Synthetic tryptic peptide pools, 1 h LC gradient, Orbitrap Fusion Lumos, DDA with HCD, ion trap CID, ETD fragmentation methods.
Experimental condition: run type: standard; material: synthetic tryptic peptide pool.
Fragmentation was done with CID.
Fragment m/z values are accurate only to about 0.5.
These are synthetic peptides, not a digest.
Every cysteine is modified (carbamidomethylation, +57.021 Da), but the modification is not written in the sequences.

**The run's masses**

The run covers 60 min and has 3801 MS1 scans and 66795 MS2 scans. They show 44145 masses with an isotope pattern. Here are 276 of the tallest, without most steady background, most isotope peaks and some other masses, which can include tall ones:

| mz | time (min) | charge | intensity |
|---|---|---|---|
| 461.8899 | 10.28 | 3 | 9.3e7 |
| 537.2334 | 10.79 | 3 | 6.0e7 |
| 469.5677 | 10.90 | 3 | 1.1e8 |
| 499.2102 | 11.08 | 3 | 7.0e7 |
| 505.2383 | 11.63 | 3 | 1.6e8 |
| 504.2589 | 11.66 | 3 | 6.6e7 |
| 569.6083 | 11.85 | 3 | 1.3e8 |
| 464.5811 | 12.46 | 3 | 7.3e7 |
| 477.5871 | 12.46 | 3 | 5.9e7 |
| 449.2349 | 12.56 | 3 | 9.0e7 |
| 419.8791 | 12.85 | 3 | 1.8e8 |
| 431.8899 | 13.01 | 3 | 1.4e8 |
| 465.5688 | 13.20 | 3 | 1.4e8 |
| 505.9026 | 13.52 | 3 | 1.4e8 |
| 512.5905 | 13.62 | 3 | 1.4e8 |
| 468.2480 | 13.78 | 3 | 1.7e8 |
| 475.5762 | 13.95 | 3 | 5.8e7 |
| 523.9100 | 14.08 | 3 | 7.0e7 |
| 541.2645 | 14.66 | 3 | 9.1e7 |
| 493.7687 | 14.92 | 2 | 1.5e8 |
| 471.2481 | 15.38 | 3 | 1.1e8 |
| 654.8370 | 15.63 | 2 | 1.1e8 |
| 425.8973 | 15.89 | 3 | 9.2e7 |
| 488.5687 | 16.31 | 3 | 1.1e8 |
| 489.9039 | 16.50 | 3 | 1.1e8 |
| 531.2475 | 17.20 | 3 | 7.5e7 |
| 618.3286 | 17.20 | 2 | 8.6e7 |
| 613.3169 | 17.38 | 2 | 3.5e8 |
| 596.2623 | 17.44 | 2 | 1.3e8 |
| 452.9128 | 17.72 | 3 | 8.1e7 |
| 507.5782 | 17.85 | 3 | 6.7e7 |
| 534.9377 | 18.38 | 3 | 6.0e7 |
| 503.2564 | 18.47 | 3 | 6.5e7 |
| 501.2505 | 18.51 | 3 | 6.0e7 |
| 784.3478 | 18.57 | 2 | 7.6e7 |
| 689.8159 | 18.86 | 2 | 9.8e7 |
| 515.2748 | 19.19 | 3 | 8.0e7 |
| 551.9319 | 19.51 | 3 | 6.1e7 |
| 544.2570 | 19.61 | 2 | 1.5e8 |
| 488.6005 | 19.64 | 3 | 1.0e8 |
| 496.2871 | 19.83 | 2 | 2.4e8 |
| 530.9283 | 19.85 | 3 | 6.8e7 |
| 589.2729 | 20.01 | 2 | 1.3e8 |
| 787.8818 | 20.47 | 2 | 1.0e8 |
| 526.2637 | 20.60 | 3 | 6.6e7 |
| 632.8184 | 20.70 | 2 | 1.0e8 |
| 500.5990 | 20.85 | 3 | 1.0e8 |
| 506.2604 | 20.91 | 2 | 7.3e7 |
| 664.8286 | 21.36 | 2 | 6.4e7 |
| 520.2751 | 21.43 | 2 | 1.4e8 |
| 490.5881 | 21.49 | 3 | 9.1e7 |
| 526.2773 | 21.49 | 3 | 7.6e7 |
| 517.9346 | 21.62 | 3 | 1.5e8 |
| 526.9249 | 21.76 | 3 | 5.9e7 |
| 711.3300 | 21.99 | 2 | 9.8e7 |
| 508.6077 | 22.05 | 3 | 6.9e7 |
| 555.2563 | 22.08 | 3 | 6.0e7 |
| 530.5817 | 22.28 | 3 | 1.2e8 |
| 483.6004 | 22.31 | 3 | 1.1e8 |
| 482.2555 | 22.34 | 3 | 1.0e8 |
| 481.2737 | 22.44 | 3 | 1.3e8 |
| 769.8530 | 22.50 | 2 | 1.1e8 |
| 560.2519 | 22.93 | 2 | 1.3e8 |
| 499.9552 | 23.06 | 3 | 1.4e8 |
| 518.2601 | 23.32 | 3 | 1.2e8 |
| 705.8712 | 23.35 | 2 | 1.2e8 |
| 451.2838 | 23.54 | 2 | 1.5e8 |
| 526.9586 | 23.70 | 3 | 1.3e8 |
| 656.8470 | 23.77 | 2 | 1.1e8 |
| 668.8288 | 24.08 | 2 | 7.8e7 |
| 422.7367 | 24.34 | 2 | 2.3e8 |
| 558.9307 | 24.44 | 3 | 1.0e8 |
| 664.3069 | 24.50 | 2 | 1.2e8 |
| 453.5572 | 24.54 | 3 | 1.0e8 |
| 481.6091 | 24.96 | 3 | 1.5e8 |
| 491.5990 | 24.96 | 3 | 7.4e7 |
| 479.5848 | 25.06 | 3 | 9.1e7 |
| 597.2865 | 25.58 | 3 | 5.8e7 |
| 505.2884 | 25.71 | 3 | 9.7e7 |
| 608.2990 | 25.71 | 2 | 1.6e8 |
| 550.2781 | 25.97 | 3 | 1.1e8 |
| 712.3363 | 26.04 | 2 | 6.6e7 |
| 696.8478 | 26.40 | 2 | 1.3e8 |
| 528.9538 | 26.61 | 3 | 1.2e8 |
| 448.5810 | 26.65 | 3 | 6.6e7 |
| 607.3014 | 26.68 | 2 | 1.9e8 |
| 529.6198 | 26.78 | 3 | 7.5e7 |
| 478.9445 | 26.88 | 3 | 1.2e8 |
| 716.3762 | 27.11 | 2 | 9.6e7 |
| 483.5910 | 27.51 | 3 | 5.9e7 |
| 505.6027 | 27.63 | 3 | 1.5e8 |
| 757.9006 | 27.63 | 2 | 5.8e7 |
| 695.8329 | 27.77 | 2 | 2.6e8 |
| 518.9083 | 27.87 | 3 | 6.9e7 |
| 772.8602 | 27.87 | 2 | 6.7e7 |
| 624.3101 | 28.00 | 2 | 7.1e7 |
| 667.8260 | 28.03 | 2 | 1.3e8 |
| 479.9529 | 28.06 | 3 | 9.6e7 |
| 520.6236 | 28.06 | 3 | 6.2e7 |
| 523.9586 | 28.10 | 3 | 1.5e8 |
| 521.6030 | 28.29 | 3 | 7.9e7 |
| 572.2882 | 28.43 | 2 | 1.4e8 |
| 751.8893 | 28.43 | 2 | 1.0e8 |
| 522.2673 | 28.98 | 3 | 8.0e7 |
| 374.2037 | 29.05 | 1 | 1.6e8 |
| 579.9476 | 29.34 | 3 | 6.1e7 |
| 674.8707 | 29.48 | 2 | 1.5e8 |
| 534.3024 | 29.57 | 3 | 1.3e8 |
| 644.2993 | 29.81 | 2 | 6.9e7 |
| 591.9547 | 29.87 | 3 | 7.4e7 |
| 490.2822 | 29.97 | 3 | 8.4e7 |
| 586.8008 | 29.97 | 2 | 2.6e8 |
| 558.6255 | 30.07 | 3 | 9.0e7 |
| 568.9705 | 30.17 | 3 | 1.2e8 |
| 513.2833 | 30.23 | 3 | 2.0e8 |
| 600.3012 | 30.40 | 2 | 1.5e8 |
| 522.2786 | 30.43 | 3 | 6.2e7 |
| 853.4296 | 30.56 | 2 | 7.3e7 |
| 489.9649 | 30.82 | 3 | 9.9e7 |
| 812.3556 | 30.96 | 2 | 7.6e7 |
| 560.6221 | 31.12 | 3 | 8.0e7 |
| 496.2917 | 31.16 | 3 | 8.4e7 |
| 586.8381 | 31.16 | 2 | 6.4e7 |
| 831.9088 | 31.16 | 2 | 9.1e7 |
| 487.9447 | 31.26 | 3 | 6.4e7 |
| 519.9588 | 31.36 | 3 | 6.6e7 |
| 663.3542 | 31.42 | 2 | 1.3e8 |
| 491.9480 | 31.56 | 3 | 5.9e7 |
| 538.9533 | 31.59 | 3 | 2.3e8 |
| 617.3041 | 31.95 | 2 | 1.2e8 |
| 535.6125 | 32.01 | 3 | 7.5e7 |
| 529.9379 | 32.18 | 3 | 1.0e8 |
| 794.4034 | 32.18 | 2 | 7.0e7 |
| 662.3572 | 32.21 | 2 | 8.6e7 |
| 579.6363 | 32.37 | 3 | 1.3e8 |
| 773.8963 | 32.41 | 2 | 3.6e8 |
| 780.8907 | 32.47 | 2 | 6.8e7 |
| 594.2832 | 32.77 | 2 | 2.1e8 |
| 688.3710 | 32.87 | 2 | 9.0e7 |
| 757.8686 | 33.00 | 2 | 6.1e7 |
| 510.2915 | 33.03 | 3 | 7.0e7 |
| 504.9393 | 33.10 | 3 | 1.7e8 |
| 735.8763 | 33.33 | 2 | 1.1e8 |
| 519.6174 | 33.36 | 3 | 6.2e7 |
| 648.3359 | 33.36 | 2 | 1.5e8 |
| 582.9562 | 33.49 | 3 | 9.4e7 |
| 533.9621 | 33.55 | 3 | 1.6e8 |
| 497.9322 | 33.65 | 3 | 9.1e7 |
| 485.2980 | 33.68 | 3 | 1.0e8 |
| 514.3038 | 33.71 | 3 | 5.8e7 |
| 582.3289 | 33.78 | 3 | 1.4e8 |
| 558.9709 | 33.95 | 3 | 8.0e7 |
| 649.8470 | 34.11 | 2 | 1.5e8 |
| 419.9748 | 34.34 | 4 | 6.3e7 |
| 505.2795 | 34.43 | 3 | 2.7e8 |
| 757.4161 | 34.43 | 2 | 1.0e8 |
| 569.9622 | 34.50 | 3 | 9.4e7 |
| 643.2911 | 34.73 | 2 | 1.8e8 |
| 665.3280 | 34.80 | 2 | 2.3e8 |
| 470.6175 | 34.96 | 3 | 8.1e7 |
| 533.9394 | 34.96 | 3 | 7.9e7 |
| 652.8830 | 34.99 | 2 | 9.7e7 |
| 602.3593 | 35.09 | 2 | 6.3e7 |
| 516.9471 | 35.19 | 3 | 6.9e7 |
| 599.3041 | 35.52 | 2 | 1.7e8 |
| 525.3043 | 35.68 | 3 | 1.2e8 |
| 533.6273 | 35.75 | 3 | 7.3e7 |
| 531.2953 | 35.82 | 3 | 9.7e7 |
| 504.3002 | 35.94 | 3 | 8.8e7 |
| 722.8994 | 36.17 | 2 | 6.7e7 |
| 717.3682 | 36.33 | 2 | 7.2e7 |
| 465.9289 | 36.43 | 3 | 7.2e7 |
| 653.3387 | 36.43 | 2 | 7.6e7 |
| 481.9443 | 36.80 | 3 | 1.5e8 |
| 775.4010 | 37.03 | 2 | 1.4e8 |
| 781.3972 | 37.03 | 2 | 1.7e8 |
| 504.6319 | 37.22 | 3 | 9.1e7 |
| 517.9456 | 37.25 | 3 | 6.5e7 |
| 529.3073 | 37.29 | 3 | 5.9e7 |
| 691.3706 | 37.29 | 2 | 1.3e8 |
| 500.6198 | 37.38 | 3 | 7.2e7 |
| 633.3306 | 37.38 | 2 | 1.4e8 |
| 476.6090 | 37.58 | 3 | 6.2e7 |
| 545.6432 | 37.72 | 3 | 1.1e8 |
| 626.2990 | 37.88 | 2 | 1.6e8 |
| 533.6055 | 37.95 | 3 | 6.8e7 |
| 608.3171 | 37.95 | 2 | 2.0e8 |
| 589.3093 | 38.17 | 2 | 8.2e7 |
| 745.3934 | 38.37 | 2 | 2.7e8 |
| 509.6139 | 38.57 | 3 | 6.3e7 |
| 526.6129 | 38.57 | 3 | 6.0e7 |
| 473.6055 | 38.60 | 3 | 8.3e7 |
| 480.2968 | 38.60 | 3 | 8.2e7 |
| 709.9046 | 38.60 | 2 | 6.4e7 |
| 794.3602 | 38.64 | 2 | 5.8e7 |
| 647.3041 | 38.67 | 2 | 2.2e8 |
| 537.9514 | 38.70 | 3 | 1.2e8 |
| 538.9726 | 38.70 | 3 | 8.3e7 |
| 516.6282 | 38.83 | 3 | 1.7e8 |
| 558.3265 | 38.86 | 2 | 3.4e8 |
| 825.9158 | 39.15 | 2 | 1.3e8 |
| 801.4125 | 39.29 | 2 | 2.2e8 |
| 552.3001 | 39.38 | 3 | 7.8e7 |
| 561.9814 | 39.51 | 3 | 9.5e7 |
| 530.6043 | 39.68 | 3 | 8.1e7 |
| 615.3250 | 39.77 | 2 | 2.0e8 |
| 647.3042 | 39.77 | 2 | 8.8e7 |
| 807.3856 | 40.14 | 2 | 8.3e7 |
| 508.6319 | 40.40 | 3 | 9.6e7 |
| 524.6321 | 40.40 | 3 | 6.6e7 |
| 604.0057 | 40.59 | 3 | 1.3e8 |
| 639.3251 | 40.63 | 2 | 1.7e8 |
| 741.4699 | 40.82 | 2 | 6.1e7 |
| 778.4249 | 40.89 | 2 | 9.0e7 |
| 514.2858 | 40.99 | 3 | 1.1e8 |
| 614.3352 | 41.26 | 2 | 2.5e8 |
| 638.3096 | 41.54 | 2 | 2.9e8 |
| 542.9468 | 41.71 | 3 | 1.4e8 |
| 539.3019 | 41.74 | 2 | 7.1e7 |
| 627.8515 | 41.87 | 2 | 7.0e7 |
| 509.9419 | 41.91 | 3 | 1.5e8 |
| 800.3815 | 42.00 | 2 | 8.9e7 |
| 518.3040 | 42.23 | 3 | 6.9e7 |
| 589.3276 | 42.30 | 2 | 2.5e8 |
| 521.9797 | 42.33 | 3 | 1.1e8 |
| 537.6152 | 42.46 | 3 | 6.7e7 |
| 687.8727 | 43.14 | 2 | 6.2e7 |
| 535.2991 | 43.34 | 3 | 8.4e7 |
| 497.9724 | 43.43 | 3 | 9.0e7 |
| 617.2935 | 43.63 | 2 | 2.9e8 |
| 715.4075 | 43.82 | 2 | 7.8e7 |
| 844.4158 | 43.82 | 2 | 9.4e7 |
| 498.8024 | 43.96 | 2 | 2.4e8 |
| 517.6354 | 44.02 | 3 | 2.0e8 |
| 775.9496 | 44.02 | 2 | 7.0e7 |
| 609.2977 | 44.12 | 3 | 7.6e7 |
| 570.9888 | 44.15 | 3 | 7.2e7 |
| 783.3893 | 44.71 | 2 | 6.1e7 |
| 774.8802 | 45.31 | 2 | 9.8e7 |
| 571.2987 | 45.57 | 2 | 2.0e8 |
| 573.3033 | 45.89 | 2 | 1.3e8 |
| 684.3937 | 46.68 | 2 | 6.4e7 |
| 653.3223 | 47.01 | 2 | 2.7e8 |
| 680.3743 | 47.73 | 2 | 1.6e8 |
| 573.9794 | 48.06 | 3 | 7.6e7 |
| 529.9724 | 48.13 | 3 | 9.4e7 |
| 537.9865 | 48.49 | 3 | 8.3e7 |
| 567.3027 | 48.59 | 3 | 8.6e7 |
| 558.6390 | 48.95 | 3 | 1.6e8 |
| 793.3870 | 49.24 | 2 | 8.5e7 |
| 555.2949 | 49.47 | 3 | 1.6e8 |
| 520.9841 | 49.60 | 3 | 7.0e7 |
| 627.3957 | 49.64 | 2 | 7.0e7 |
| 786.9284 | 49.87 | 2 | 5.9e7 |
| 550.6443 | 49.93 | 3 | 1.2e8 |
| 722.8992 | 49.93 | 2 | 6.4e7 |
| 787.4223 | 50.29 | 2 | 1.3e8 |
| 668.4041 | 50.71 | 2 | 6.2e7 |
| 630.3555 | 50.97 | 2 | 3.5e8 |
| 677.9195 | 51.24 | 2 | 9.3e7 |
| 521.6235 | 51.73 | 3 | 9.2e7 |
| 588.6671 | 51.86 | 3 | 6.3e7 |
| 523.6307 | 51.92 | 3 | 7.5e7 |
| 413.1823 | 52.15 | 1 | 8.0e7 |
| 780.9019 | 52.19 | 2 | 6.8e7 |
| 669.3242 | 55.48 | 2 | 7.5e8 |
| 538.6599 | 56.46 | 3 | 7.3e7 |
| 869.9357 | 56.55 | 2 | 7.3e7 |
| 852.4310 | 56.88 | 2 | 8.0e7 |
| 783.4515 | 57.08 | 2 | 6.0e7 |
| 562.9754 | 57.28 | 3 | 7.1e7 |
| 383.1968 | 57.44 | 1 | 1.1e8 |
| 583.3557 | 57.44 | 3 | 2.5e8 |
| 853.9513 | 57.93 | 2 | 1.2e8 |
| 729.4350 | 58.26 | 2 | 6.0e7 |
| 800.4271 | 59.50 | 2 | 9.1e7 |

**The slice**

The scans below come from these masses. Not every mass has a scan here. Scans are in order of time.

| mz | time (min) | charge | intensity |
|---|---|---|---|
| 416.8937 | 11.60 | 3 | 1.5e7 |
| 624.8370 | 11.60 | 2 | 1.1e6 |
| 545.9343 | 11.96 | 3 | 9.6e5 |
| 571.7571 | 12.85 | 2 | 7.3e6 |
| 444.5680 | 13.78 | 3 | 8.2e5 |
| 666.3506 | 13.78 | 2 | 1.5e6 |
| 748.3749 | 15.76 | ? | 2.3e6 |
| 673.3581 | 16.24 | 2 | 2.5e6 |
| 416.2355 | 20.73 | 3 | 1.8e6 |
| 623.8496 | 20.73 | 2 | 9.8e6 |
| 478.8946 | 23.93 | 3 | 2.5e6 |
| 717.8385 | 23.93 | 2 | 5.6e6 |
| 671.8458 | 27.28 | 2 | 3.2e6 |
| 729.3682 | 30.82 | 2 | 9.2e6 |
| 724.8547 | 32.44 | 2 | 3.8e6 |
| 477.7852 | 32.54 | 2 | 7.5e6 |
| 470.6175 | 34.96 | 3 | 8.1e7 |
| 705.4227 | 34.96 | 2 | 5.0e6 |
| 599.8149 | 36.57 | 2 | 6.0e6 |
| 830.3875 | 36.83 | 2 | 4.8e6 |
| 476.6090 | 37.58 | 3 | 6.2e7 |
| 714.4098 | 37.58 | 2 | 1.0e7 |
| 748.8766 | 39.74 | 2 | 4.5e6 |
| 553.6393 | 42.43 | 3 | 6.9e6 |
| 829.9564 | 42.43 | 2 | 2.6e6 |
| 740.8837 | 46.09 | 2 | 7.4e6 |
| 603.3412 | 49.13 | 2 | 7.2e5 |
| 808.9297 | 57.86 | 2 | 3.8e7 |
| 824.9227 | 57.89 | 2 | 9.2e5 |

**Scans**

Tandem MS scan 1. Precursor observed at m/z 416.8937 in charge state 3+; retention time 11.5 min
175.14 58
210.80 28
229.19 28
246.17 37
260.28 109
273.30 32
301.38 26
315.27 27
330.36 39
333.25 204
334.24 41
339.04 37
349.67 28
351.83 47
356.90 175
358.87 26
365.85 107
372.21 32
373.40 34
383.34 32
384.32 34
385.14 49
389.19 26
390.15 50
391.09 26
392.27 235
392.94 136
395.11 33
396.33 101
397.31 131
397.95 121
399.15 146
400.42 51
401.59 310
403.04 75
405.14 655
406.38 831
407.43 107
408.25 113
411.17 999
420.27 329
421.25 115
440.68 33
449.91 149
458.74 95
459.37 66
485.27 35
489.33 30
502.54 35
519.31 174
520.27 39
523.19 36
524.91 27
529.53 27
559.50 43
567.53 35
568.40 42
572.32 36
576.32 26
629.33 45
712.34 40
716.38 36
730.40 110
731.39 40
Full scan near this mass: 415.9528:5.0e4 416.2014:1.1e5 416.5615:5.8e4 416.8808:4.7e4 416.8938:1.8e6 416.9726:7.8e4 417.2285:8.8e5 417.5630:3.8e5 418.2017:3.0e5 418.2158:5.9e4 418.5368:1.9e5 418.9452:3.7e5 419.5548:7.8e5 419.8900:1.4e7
Likeliest peptide: LSRGASGTVSSAR [0.99]
Fragment ions:
175.14	y1
229.19	y2-NH3
246.17	y2
260.28	y5²⁺
333.25	y3
356.90	b8-H2O²⁺
365.85	b8²⁺
396.33	b4-H2O
397.31	b4-NH3
406.38	b9-H2O²⁺
411.17	prec-H2O³⁺
420.27	y4
421.25	y4 isotope
449.91	b10-H2O²⁺
458.74	b10²⁺
485.27	b5
519.31	y5
520.27	y5 isotope
524.91	y11²⁺
568.40	y12²⁺
572.32	b6
629.33	b7
730.40	b8
731.39	b8 isotope

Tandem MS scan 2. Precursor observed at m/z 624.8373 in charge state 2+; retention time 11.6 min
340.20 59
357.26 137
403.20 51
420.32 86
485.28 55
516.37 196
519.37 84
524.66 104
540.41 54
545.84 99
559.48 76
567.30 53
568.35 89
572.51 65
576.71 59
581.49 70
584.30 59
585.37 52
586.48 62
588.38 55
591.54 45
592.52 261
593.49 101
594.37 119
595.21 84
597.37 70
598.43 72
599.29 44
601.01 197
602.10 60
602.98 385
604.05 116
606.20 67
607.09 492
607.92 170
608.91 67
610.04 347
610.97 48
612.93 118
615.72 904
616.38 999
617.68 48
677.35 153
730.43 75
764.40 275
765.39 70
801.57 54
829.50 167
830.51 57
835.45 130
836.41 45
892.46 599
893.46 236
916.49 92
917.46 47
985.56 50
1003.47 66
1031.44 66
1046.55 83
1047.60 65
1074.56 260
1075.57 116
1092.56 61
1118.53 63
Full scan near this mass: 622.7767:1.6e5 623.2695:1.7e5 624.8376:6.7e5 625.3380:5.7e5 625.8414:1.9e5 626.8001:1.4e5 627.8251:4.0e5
The same neutral mass as scan 1, in a different charge state and at about the same time. Recurring here: scan 1's b5, b8, y4, y5 and y12²⁺.
Likeliest peptide: LSRGASGTVSSAR [0.99]
Fragment ions:
340.20	b3-NH3
357.26	b3
403.20	y4-NH3
420.32	y4
485.28	b5
519.37	y5
568.35	y12²⁺
615.72	prec-H2O²⁺
677.35	y7
730.43	b8
764.40	y8
765.39	y8 isotope
829.50	b9
830.51	b9 isotope
835.45	y9
836.41	y9 isotope
892.46	y10
893.46	y10 isotope
916.49	b10
917.46	b10 isotope
985.56	b11-H2O
1003.47	b11
1031.44	y11-NH3
1046.55	a12
1074.56	b12
1075.57	b12 isotope
1118.53	y12-NH3

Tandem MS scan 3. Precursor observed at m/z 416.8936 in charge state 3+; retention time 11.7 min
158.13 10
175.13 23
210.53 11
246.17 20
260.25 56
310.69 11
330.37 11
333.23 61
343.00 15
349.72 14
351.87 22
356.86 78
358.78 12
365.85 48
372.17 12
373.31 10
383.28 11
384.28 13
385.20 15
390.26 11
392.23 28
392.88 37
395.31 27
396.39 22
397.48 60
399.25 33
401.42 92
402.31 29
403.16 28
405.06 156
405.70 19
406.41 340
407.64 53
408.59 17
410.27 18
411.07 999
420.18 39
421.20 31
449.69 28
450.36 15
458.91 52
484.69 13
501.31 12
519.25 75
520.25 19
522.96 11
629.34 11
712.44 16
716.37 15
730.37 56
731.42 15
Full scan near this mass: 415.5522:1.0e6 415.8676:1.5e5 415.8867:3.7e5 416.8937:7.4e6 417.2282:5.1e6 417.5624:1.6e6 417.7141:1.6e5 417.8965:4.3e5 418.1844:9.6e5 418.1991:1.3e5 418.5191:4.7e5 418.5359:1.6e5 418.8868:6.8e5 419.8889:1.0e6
Same precursor as scan 1 and at about the same time. Recurring here: that scan's b8, b8²⁺, b10²⁺, y1, y3, y4, y5 and y5²⁺.
Likeliest peptide: LSRGASGTVSSAR [0.99]
Fragment ions:
175.13	y1
260.25	y5²⁺
333.23	y3
365.85	b8²⁺
406.41	b9-H2O²⁺
411.07	prec-H2O³⁺
420.18	y4
449.69	b10-H2O²⁺
458.91	b10²⁺
519.25	y5
520.25	y5 isotope
730.37	b8
731.42	b8 isotope

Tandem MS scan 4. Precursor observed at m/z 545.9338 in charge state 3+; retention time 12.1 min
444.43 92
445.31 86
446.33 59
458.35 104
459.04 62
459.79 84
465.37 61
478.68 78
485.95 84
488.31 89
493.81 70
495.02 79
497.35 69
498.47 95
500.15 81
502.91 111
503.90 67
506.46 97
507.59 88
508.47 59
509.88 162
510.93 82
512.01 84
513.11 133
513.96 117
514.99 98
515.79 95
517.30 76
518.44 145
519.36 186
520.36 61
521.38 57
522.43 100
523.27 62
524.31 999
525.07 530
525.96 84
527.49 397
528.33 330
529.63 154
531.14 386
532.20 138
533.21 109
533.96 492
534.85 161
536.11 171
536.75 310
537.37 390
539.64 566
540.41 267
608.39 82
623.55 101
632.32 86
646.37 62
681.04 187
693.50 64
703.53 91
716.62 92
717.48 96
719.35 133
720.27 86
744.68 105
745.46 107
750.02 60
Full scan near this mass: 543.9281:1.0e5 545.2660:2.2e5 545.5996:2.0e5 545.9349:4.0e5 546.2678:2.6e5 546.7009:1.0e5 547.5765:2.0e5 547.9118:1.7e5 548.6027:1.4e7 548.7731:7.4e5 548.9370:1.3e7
Likeliest peptide: not identified

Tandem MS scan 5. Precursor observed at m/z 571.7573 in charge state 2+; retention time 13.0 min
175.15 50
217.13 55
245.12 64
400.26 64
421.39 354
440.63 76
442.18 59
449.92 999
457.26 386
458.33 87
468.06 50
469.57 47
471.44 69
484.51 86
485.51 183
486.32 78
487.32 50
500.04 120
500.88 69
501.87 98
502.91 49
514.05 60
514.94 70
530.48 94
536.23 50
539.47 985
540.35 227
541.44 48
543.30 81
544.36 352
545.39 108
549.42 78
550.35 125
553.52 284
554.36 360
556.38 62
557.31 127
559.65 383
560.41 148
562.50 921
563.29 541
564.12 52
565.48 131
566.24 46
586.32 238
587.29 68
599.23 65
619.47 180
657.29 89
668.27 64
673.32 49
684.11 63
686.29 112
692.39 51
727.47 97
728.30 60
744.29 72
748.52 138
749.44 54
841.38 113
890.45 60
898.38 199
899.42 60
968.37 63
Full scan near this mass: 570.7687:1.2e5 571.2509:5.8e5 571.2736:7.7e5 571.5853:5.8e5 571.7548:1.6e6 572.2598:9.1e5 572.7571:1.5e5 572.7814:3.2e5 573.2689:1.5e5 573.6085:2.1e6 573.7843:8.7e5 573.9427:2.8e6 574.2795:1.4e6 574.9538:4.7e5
Likeliest peptide: DEGPSAEGPQR [0.99]
Fragment ions:
175.15	y1
217.13	a2
245.12	b2
400.26	y3
421.39	y8²⁺
449.92	y9²⁺
457.26	y4
458.33	y4 isotope
557.31	b6
562.50	prec-H2O²⁺
586.32	y5
587.29	y5 isotope
657.29	y6
668.27	b7-H2O
686.29	b7
744.29	y7
841.38	y8
898.38	y9
899.42	y9 isotope
968.37	b10

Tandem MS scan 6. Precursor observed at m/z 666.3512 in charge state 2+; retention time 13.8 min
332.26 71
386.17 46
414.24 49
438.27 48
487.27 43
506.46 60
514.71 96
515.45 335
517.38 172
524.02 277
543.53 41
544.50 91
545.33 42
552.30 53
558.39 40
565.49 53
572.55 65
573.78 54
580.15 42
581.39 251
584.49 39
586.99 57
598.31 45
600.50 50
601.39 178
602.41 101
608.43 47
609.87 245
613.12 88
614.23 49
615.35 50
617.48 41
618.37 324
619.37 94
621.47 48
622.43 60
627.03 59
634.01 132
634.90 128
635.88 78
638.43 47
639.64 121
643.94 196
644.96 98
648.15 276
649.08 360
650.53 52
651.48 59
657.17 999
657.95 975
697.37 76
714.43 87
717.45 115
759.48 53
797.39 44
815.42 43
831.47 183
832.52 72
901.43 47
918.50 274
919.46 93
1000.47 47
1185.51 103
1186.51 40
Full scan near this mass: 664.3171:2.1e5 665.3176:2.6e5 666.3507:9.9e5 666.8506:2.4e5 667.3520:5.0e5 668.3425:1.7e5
Likeliest peptide: LGDQSNVTGQGKK [0.99]
Fragment ions:
332.26	y3
386.17	a4
414.24	b4
517.38	y5
524.02	y10²⁺
581.39	y11²⁺
598.31	b6-NH3
609.87	y12²⁺
615.35	b6
618.37	y6
619.37	y6 isotope
657.17	prec-H2O²⁺
697.37	b7-NH3
714.43	b7
717.45	y7
797.39	b8-H2O
815.42	b8
831.47	y8
832.52	y8 isotope
901.43	y9-NH3
918.50	y9
919.46	y9 isotope
1000.47	b10
1185.51	b12
1186.51	b12 isotope

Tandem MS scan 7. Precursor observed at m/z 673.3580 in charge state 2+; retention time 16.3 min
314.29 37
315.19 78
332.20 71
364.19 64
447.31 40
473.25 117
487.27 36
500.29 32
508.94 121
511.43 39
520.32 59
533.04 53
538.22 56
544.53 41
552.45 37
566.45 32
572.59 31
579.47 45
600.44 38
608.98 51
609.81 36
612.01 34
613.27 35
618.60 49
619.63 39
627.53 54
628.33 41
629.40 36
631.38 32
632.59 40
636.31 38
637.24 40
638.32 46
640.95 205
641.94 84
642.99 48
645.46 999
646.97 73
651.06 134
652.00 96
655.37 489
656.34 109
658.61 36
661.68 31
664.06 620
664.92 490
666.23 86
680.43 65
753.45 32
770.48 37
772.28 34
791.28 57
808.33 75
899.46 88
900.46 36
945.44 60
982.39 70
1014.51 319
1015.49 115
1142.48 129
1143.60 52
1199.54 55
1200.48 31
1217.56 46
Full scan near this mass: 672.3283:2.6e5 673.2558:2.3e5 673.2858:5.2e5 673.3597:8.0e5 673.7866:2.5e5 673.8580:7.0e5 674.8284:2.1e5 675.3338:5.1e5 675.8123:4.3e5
Likeliest peptide: RLLQTGTEDQGK [0.99]
Fragment ions:
315.19	y3-NH3
332.20	y3
447.31	y4
473.25	y9-H2O²⁺
511.43	b4
664.06	prec-H2O²⁺
753.45	b7-NH3
770.48	b7
899.46	b8
900.46	b8 isotope
945.44	y9-H2O
1014.51	b9
1015.49	b9 isotope
1142.48	b10
1143.60	b10 isotope
1199.54	b11
1200.48	b11 isotope

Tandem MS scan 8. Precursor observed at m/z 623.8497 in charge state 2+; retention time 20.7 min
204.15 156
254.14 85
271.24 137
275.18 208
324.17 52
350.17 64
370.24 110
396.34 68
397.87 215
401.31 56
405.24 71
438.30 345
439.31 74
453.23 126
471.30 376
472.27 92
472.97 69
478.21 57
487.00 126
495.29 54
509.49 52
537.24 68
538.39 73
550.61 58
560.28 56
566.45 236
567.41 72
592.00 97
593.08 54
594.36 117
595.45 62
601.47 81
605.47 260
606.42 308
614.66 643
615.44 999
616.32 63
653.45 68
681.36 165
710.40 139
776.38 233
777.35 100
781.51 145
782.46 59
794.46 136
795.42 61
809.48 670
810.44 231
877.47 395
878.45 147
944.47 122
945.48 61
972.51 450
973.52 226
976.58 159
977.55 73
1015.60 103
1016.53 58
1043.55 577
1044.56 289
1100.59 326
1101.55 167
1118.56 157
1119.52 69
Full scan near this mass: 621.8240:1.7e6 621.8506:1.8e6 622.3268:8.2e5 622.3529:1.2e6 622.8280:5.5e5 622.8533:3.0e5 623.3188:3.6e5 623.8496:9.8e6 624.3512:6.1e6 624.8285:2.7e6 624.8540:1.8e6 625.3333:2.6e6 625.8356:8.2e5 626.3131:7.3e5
Likeliest peptide: NRVPVSGVYAGK [0.99]
Fragment ions:
204.15	y2
254.14	b2-NH3
271.24	b2
275.18	y3
370.24	b3
405.24	b8²⁺
438.30	y4
487.00	b9²⁺
537.24	y5
538.39	a5
566.45	b5
567.41	b5 isotope
594.36	y6
614.66	prec-H2O²⁺
653.45	b6
681.36	y7
710.40	b7
781.51	a8
809.48	b8
810.44	b8 isotope
877.47	y9
878.45	y9 isotope
972.51	b9
973.52	b9 isotope
976.58	y10
977.55	y10 isotope
1015.60	a10
1043.55	b10
1044.56	b10 isotope
1100.59	b11
1101.55	b11 isotope

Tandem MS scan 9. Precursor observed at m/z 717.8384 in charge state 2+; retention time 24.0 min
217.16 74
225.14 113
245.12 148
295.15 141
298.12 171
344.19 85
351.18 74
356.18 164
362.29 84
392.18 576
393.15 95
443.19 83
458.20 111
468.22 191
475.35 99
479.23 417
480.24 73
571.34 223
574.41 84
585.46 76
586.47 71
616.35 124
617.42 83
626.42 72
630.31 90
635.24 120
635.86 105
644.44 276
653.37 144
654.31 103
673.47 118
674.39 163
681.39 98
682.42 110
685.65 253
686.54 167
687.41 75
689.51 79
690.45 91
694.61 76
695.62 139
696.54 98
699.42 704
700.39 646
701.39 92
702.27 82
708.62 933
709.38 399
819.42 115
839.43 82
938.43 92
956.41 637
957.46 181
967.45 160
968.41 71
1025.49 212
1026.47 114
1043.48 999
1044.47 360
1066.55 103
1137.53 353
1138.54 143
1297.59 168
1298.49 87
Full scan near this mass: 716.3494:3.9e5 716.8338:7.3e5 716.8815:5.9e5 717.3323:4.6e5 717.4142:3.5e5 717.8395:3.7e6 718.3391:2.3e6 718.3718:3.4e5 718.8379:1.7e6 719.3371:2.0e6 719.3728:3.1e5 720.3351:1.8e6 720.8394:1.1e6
Likeliest peptide: HCAVKSSSVSPFE [0.99]
Fragment ions:
295.15	y2
298.12	b2
351.18	b3-H2O
392.18	y3
393.15	y3 isotope
468.22	b4
479.23	y4
480.24	y4 isotope
644.44	b12²⁺
708.62	prec-H2O²⁺
839.43	y8 or b8-H2O
938.43	b9-H2O
956.41	b9
957.46	b9 isotope
967.45	y9
968.41	y9 isotope
1025.49	b10-H2O
1043.48	b10
1044.47	b10 isotope
1066.55	y10
1137.53	y11
1138.54	y11 isotope
1297.59	y12
1298.49	y12 isotope

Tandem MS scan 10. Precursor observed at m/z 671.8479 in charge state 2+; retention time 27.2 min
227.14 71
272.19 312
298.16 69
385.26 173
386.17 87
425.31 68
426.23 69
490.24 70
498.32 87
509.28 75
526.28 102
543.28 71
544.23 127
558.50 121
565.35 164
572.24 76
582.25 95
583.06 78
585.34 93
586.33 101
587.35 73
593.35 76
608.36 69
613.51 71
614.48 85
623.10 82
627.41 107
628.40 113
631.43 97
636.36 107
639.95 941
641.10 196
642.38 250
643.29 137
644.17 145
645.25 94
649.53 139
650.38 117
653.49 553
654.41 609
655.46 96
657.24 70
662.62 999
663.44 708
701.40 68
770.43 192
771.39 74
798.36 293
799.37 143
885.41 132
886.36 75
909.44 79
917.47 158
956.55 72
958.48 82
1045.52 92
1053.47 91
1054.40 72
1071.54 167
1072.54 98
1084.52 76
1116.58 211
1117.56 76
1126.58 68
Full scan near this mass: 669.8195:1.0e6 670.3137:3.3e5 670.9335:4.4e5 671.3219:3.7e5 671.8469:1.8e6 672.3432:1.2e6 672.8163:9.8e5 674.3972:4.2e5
Likeliest peptide: PEAQM[+15.9949]QGSLLPR [0.90]
Fragment ions:
227.14	b2
272.19	y2
298.16	b3
385.26	y3
426.23	b4
498.32	y4
585.34	y5
614.48	y11-H2O²⁺
642.38	y6
643.29	y6 isotope
662.62	prec-H2O²⁺
701.40	b6
770.43	y7
771.39	y7 isotope
917.47	y8
958.48	b9
1045.52	y9
1053.47	b10-H2O
1071.54	b10
1072.54	b10 isotope
1116.58	y10
1117.56	y10 isotope

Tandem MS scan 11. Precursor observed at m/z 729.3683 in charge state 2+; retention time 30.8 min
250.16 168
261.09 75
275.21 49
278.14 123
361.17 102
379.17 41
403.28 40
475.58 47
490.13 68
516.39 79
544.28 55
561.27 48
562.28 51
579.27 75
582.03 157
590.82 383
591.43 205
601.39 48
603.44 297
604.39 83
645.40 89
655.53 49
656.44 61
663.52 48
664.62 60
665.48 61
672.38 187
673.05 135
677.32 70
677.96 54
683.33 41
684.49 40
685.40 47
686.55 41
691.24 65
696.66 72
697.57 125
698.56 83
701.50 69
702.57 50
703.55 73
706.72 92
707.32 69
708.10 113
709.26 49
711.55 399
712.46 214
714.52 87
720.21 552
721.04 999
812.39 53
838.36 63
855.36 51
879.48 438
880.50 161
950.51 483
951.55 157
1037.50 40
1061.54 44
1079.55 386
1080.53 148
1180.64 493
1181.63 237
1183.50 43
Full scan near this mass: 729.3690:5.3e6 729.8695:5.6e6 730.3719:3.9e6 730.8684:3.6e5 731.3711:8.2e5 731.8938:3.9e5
Likeliest peptide: no peptide assigned

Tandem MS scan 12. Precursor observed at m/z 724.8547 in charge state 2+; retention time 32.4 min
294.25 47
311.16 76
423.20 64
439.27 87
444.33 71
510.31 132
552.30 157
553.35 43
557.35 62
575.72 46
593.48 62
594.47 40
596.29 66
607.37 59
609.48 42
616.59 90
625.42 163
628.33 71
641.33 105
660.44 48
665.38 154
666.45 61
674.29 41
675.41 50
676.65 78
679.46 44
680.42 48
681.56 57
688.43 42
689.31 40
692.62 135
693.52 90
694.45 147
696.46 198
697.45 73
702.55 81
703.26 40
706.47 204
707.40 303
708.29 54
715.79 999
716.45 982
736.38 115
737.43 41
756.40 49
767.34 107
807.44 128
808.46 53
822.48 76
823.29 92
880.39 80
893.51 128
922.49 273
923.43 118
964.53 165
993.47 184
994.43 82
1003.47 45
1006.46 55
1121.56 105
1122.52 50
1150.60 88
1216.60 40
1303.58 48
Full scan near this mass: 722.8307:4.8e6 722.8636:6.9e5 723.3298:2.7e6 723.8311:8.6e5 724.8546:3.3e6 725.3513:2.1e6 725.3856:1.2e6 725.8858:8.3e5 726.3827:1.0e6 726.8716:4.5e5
Likeliest peptide: QAQQADAALEEFK [0.99]
Fragment ions:
294.25	y2
311.16	b3-NH3
423.20	y3
439.27	b4-NH3
510.31	b5-NH3
552.30	y4
553.35	y4 isotope
625.42	y11²⁺ or b6-NH3
665.38	y5
666.45	y5 isotope
715.79	prec-H2O²⁺
736.38	y6
737.43	y6 isotope
756.40	a8
767.34	b8-NH3
807.44	y7
808.46	y7 isotope
880.39	b9-NH3
922.49	y8
923.43	y8 isotope
993.47	y9
994.43	y9 isotope
1121.56	y10
1122.52	y10 isotope
1303.58	y12-NH3

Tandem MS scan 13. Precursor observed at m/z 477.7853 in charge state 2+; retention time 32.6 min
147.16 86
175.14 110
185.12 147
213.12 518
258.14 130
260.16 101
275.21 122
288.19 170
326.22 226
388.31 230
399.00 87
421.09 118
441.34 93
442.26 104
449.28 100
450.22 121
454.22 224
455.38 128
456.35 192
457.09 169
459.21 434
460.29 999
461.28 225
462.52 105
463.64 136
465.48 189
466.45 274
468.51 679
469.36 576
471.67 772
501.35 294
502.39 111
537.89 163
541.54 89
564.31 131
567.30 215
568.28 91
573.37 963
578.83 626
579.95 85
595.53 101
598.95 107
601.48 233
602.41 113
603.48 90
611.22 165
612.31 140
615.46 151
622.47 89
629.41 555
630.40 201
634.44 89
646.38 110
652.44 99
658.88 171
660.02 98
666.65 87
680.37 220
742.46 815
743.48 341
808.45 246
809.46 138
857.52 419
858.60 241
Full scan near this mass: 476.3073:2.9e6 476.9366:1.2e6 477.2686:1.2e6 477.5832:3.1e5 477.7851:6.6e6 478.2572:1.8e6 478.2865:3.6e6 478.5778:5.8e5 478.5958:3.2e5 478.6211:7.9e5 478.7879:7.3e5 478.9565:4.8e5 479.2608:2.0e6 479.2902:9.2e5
Likeliest peptide: PDIQLLQK [0.99]
Fragment ions:
147.16	y1
185.12	a2
213.12	b2
258.14	y2-NH3
275.21	y2
326.22	b3
388.31	y3
454.22	b4
468.51	prec-H2O²⁺
501.35	y4
502.39	y4 isotope
567.30	b5
568.28	b5 isotope
629.41	y5
630.40	y5 isotope
680.37	b6
742.46	y6
743.48	y6 isotope
808.45	b7
809.46	b7 isotope
857.52	y7
858.60	y7 isotope

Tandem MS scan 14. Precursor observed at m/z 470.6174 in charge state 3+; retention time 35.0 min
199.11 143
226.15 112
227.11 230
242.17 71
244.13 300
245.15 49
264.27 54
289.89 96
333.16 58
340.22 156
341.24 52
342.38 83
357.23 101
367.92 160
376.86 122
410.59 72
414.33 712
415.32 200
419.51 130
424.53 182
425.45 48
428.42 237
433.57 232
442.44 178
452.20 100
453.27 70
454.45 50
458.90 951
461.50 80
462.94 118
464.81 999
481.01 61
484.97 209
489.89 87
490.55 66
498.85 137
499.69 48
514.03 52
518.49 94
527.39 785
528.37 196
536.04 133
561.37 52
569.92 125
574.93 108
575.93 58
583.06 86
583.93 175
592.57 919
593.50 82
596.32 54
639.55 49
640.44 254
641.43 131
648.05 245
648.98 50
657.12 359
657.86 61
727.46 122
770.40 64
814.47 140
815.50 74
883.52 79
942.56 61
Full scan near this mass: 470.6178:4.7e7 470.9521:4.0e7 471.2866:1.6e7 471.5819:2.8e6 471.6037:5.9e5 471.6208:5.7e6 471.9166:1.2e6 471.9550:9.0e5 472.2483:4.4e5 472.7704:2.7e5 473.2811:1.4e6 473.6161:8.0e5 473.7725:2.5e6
Likeliest peptide: PELKQSSLLGLPK [0.99]
Fragment ions:
199.11	a2
226.15	y2-H2O
227.11	b2
244.13	y2
264.27	y5²⁺
333.16	b6-H2O²⁺
340.22	b3
342.38	b6²⁺
357.23	y3
376.86	b7-H2O²⁺
414.33	y4
415.32	y4 isotope
442.44	b8²⁺
462.94	y9-H2O²⁺
464.81	prec-H2O³⁺
489.89	b9-H2O²⁺
498.85	b9²⁺
518.49	b10-H2O²⁺
527.39	y5
528.37	y5 isotope
536.04	y10²⁺
574.93	b11-H2O²⁺
592.57	y11²⁺
596.32	b5
640.44	y6
641.43	y6 isotope
648.05	y12-H2O²⁺
657.12	y12²⁺
727.46	y7
770.40	b7
814.47	y8
815.50	y8 isotope
883.52	b8
942.56	y9

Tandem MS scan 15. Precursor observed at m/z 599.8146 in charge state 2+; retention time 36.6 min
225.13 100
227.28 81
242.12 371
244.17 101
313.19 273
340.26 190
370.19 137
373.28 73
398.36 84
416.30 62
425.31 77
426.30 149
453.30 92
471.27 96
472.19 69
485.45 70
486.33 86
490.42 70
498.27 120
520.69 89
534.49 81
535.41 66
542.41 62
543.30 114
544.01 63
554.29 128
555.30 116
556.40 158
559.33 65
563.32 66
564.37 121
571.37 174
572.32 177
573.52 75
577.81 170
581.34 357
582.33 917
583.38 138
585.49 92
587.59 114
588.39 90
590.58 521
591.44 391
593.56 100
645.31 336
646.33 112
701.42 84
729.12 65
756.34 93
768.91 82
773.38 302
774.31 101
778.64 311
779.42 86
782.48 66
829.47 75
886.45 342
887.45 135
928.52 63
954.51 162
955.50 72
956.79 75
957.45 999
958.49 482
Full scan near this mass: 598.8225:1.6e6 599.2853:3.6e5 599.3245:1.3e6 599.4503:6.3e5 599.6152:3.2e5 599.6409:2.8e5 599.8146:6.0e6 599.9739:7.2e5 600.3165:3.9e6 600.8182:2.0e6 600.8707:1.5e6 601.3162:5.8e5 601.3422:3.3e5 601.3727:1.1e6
Likeliest peptide: LQALQFQVDH [0.99]
Fragment ions:
225.13	b2-NH3
242.12	b2
313.19	b3
370.19	y3
398.36	a4
426.30	b4
498.27	y4
543.30	y9²⁺
554.29	b5
590.58	prec-H2O²⁺
645.31	y5
646.33	y5 isotope
701.42	b6
756.34	y6-NH3
773.38	y6
774.31	y6 isotope
829.47	b7
886.45	y7
887.45	y7 isotope
928.52	b8
957.45	y8
958.49	y8 isotope

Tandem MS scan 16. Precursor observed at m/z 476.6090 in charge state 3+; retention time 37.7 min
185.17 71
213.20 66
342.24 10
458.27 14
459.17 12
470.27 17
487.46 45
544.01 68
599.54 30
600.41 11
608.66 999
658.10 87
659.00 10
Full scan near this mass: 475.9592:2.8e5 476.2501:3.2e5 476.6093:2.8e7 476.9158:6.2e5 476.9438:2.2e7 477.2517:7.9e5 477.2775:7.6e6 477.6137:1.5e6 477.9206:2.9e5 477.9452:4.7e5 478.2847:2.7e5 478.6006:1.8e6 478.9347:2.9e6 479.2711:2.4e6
Likeliest peptide: LVELGLLREEEK [0.90]
Fragment ions:
185.17	a2
213.20	b2
342.24	b3
487.46	y8²⁺
544.01	y9²⁺
599.54	y10-H2O²⁺
608.66	y10²⁺
658.10	y11²⁺

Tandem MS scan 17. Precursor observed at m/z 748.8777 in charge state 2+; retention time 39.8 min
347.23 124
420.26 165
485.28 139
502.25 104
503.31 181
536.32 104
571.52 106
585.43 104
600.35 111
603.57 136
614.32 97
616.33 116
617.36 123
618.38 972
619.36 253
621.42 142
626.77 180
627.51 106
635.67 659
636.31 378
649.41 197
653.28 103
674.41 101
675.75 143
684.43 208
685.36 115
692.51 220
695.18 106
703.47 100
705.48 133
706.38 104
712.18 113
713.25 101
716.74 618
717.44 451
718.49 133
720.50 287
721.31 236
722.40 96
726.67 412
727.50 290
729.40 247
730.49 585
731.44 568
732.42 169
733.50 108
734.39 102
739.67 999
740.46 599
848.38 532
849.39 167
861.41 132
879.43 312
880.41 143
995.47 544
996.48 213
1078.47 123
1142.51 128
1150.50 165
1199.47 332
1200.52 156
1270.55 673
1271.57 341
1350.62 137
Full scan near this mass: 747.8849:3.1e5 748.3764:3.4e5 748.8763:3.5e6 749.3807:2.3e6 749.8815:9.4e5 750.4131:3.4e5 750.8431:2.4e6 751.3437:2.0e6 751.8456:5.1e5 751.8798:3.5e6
Likeliest peptide: LIAGM[+15.9949]FTEPTSWK [0.99]
Fragment ions:
420.26	y3
502.25	b5
600.35	y5-H2O or y10²⁺
618.38	y5
619.36	y5 isotope
635.67	y11²⁺
649.41	b6
692.51	y12²⁺
739.67	prec-H2O²⁺
848.38	y7
849.39	y7 isotope
861.41	b8-H2O
879.43	b8
880.41	b8 isotope
995.47	y8
996.48	y8 isotope
1142.51	y9
1199.47	y10
1200.52	y10 isotope
1270.55	y11
1271.57	y11 isotope
1350.62	b12

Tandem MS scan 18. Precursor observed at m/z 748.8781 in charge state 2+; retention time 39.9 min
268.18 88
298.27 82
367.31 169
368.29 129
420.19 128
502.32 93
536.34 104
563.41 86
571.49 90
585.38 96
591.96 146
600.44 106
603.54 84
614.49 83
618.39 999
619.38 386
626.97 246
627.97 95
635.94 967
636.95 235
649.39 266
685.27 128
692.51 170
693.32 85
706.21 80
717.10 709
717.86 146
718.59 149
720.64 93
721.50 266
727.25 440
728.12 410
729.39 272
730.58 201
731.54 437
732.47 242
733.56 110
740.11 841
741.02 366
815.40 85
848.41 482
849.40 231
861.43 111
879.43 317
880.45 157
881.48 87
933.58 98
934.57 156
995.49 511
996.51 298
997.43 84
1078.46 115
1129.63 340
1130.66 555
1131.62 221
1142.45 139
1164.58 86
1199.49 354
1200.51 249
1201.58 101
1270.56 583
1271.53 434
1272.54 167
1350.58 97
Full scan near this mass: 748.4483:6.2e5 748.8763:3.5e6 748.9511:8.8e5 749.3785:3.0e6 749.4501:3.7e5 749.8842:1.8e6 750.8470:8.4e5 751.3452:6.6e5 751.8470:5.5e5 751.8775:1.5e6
Same precursor as scan 17 and at about the same time. Recurring here: that scan's y5, y7, y8, y9, y10, y11, y11²⁺ and y12²⁺.
Likeliest peptide: LIAGM[+15.9949]FTEPTSWK [0.99]
Fragment ions:
298.27	b3
420.19	y3
502.32	b5
600.44	y10²⁺
618.39	y5
619.38	y5 isotope
635.94	y11²⁺
649.39	b6
692.51	y12²⁺
729.39	y6-H2O
740.11	prec-H2O²⁺
848.41	y7
849.40	y7 isotope
861.43	b8-H2O
879.43	b8
880.45	b8 isotope
995.49	y8
996.51	y8 isotope
1142.45	y9
1164.58	b11
1199.49	y10
1200.51	y10 isotope
1270.56	y11
1271.53	y11 isotope
1350.58	b12

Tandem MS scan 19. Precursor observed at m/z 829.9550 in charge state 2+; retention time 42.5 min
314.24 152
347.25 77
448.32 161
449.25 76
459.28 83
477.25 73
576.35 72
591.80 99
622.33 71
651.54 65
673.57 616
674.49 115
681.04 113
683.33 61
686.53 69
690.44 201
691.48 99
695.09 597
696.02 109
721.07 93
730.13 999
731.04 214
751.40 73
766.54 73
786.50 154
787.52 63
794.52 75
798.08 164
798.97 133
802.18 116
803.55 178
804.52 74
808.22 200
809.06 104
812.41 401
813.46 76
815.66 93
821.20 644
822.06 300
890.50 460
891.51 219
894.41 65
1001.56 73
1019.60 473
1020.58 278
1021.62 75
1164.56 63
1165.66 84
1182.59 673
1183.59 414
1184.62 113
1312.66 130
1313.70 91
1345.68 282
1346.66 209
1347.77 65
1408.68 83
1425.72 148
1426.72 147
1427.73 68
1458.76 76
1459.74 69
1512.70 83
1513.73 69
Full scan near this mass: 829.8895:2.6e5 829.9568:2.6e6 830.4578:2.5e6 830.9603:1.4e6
Likeliest peptide: SILYYESLNKTLSK [0.99]
Fragment ions:
314.24	b3
347.25	y3
448.32	y4
459.28	b4-H2O
477.25	b4
576.35	y5
591.80	y10²⁺
622.33	b5-H2O
673.57	y11²⁺
690.44	y6
691.48	y6 isotope
721.07	y12-H2O²⁺
730.13	y12²⁺
751.40	b6-H2O
786.50	y7-NH3 or y13²⁺
803.55	y7
804.52	y7 isotope
821.20	prec-H2O²⁺
890.50	y8
891.51	y8 isotope
1001.56	y9-H2O
1019.60	y9
1020.58	y9 isotope
1164.56	y10-H2O
1165.66	y10-NH3
1182.59	y10
1183.59	y10 isotope
1312.66	b11
1313.70	b11 isotope
1345.68	y11
1346.66	y11 isotope
1408.68	b12-NH3
1425.72	b12
1426.72	b12 isotope
1458.76	y12
1459.74	y12 isotope
1512.70	b13
1513.73	b13 isotope

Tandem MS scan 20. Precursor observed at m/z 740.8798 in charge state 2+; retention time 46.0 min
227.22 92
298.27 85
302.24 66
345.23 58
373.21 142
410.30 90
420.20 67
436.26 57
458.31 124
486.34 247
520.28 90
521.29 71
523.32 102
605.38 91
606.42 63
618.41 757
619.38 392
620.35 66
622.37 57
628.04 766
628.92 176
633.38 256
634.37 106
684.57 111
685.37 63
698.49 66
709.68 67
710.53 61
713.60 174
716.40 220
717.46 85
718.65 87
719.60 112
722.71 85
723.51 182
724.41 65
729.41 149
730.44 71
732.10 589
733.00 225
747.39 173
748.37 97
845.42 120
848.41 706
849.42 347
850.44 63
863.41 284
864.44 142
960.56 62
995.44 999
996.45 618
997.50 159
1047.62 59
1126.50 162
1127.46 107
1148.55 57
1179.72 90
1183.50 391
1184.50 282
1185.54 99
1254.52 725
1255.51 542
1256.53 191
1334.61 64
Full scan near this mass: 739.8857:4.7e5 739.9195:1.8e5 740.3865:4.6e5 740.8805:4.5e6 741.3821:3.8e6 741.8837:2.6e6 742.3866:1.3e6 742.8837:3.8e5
Against scan 17, this peptide measures about 16.00 Da lighter. The peaks in common include that scan's y3, y5, y7 and y8. Moved by the same mass: scan 17's b5 to 486.34, b6 to 633.38, b8 to 863.41, b12 to 1334.61, y9 to 1126.50.
Likeliest peptide: LIAGMFTEPTSWK [0.99]
Fragment ions:
227.22	b2
298.27	b3
420.20	y3
458.31	a5
486.34	b5
521.29	y4
605.38	a6
618.41	y5
619.38	y5 isotope
628.04	y11²⁺
633.38	b6
634.37	b6 isotope
684.57	y12²⁺
716.40	b7-H2O
717.46	b7-H2O isotope
729.41	y6-H2O
730.44	y6-H2O isotope
732.10	prec-H2O²⁺
747.39	y6
748.37	y6 isotope
845.42	b8-H2O
848.41	y7
849.42	y7 isotope
863.41	b8
864.44	b8 isotope
960.56	b9
995.44	y8
996.45	y8 isotope
1126.50	y9
1127.46	y9 isotope
1148.55	b11
1183.50	y10
1184.50	y10 isotope
1254.52	y11
1255.51	y11 isotope
1334.61	b12

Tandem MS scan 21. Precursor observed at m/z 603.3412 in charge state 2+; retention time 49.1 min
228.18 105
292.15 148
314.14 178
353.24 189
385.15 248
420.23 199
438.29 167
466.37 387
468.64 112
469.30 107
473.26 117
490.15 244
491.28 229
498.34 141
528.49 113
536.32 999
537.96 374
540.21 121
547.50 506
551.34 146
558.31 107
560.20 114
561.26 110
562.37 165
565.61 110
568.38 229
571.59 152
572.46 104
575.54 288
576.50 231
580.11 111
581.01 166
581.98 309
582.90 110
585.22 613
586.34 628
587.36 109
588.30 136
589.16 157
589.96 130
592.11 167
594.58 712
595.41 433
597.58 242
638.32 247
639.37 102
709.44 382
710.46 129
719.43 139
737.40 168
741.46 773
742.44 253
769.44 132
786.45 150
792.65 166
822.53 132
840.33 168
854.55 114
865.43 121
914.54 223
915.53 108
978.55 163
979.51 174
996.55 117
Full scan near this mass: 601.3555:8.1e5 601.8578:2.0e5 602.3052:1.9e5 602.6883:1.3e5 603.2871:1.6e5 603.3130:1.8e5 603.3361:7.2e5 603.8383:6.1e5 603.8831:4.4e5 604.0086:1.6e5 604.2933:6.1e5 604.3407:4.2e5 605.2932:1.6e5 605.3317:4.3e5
Likeliest peptide: LNLQVFAKCL [0.99]
Fragment ions:
228.18	b2
292.15	y2
420.23	y3
469.30	b4
473.26	y4-H2O
491.28	y4
537.96	b9²⁺
551.34	b5-NH3
568.38	b5
594.58	prec-H2O²⁺
638.32	y5
639.37	y5 isotope
737.40	y6
769.44	b7-NH3
786.45	b7
865.43	y7
914.54	b8
915.53	b8 isotope
978.55	y8

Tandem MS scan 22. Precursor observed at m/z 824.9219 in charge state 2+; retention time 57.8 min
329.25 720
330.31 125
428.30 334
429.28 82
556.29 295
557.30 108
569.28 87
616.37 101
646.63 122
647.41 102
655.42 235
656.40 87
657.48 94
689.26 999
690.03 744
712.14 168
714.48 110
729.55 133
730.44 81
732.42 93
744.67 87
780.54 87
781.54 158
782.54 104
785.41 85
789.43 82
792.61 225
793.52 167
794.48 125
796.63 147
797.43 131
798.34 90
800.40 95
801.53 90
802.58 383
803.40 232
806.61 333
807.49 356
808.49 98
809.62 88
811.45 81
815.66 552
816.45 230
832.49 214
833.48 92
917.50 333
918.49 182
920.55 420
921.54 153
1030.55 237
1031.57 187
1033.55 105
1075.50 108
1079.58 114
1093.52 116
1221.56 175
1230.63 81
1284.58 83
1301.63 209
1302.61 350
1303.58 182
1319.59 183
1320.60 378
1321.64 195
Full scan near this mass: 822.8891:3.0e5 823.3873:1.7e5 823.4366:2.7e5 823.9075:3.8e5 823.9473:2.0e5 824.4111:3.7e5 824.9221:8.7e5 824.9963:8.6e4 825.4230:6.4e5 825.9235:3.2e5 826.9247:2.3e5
Likeliest peptide: EW[+31.9898]ASLLDFVQVPGR [0.85]
Fragment ions:
329.25	y3
428.30	y4
429.28	y4 isotope
556.29	y5
557.30	y5 isotope
655.42	y6
656.40	y6 isotope
732.42	b6
785.41	y7-NH3
802.58	y7
803.40	y7 isotope
815.66	prec-H2O²⁺
917.50	y8
918.49	y8 isotope
1030.55	y9
1031.57	y9 isotope
1075.50	b9-H2O
1093.52	b9
1221.56	b10
1230.63	y11
1301.63	y12
1302.61	b11-H2O
1303.58	b11-H2O isotope
1320.60	b11
1321.64	b11 isotope

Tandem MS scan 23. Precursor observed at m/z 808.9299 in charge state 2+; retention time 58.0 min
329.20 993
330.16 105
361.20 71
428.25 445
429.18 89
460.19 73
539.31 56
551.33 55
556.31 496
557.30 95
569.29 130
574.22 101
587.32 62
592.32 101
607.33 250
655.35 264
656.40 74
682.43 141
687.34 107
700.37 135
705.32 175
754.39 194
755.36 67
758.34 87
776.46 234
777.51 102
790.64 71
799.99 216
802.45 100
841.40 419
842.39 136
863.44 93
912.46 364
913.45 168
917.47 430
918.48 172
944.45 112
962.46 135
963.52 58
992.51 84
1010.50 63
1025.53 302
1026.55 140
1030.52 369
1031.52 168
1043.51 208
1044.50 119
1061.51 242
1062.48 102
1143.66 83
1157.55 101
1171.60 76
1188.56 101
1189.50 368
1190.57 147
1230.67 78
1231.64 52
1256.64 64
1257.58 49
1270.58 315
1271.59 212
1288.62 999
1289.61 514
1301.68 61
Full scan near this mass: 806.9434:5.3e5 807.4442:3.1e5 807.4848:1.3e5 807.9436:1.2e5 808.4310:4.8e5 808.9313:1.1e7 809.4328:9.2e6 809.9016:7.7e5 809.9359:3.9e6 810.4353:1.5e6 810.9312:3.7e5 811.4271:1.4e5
Compared with scan 22, this peptide measures about 31.98 Da lighter. The peaks in common include scan 22's y4, y5, y6, y7, y8, y9, y11 and y12. Shifted by that mass: that scan's b6 to 700.37, b9 to 1061.51, b10 to 1189.50, b11 to 1288.62.
Likeliest peptide: EWASLLDFVQVPGR [0.99]
Fragment ions:
329.20	y3
428.25	y4
429.18	y4 isotope
539.31	y5-NH3
556.31	y5
557.30	y5 isotope
569.29	b5-H2O
587.32	b5
655.35	y6
656.40	y6 isotope
682.43	b6-H2O
700.37	b6
799.99	prec-H2O²⁺
802.45	y7
917.47	y8
918.48	y8 isotope
944.45	b8-H2O
962.46	b8
963.52	b8 isotope
1030.52	y9
1031.52	y9 isotope
1043.51	b9-H2O
1044.50	b9-H2O isotope
1061.51	b9
1062.48	b9 isotope
1143.66	y10
1171.60	b10-H2O
1189.50	b10
1190.57	b10 isotope
1230.67	y11
1231.64	y11 isotope
1270.58	b11-H2O
1288.62	b11
1289.61	b11 isotope
1301.68	y12

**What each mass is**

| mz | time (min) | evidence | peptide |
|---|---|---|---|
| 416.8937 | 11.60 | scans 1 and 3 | LSRGASGTVSSAR |
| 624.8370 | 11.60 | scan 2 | LSRGASGTVSSAR |
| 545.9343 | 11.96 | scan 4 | not assigned |
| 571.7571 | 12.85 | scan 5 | DEGPSAEGPQR |
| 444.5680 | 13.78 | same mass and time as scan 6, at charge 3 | LGDQSNVTGQGKK |
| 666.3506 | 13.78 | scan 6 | LGDQSNVTGQGKK |
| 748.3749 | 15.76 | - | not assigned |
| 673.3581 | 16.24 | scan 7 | RLLQTGTEDQGK |
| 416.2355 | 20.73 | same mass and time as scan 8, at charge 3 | NRVPVSGVYAGK |
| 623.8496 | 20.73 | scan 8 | NRVPVSGVYAGK |
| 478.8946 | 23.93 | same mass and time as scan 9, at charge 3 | HCAVKSSSVSPFE |
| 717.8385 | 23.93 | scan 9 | HCAVKSSSVSPFE |
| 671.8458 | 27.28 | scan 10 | PEAQM[+15.9949]QGSLLPR |
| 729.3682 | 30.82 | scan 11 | not assigned |
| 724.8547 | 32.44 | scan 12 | QAQQADAALEEFK |
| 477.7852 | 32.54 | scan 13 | PDIQLLQK |
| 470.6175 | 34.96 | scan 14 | PELKQSSLLGLPK |
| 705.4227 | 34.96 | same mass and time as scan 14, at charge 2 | PELKQSSLLGLPK |
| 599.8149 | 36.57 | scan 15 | LQALQFQVDH |
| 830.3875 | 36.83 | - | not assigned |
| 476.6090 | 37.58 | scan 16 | LVELGLLREEEK |
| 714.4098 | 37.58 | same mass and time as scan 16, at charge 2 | LVELGLLREEEK |
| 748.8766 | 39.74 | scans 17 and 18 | LIAGM[+15.9949]FTEPTSWK |
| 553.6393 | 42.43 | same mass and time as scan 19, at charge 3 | SILYYESLNKTLSK |
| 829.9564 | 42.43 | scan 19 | SILYYESLNKTLSK |
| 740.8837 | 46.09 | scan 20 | LIAGMFTEPTSWK |
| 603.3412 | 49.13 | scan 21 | LNLQVFAKCL |
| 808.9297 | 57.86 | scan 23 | EWASLLDFVQVPGR |
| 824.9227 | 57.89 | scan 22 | EW[+31.9898]ASLLDFVQVPGR |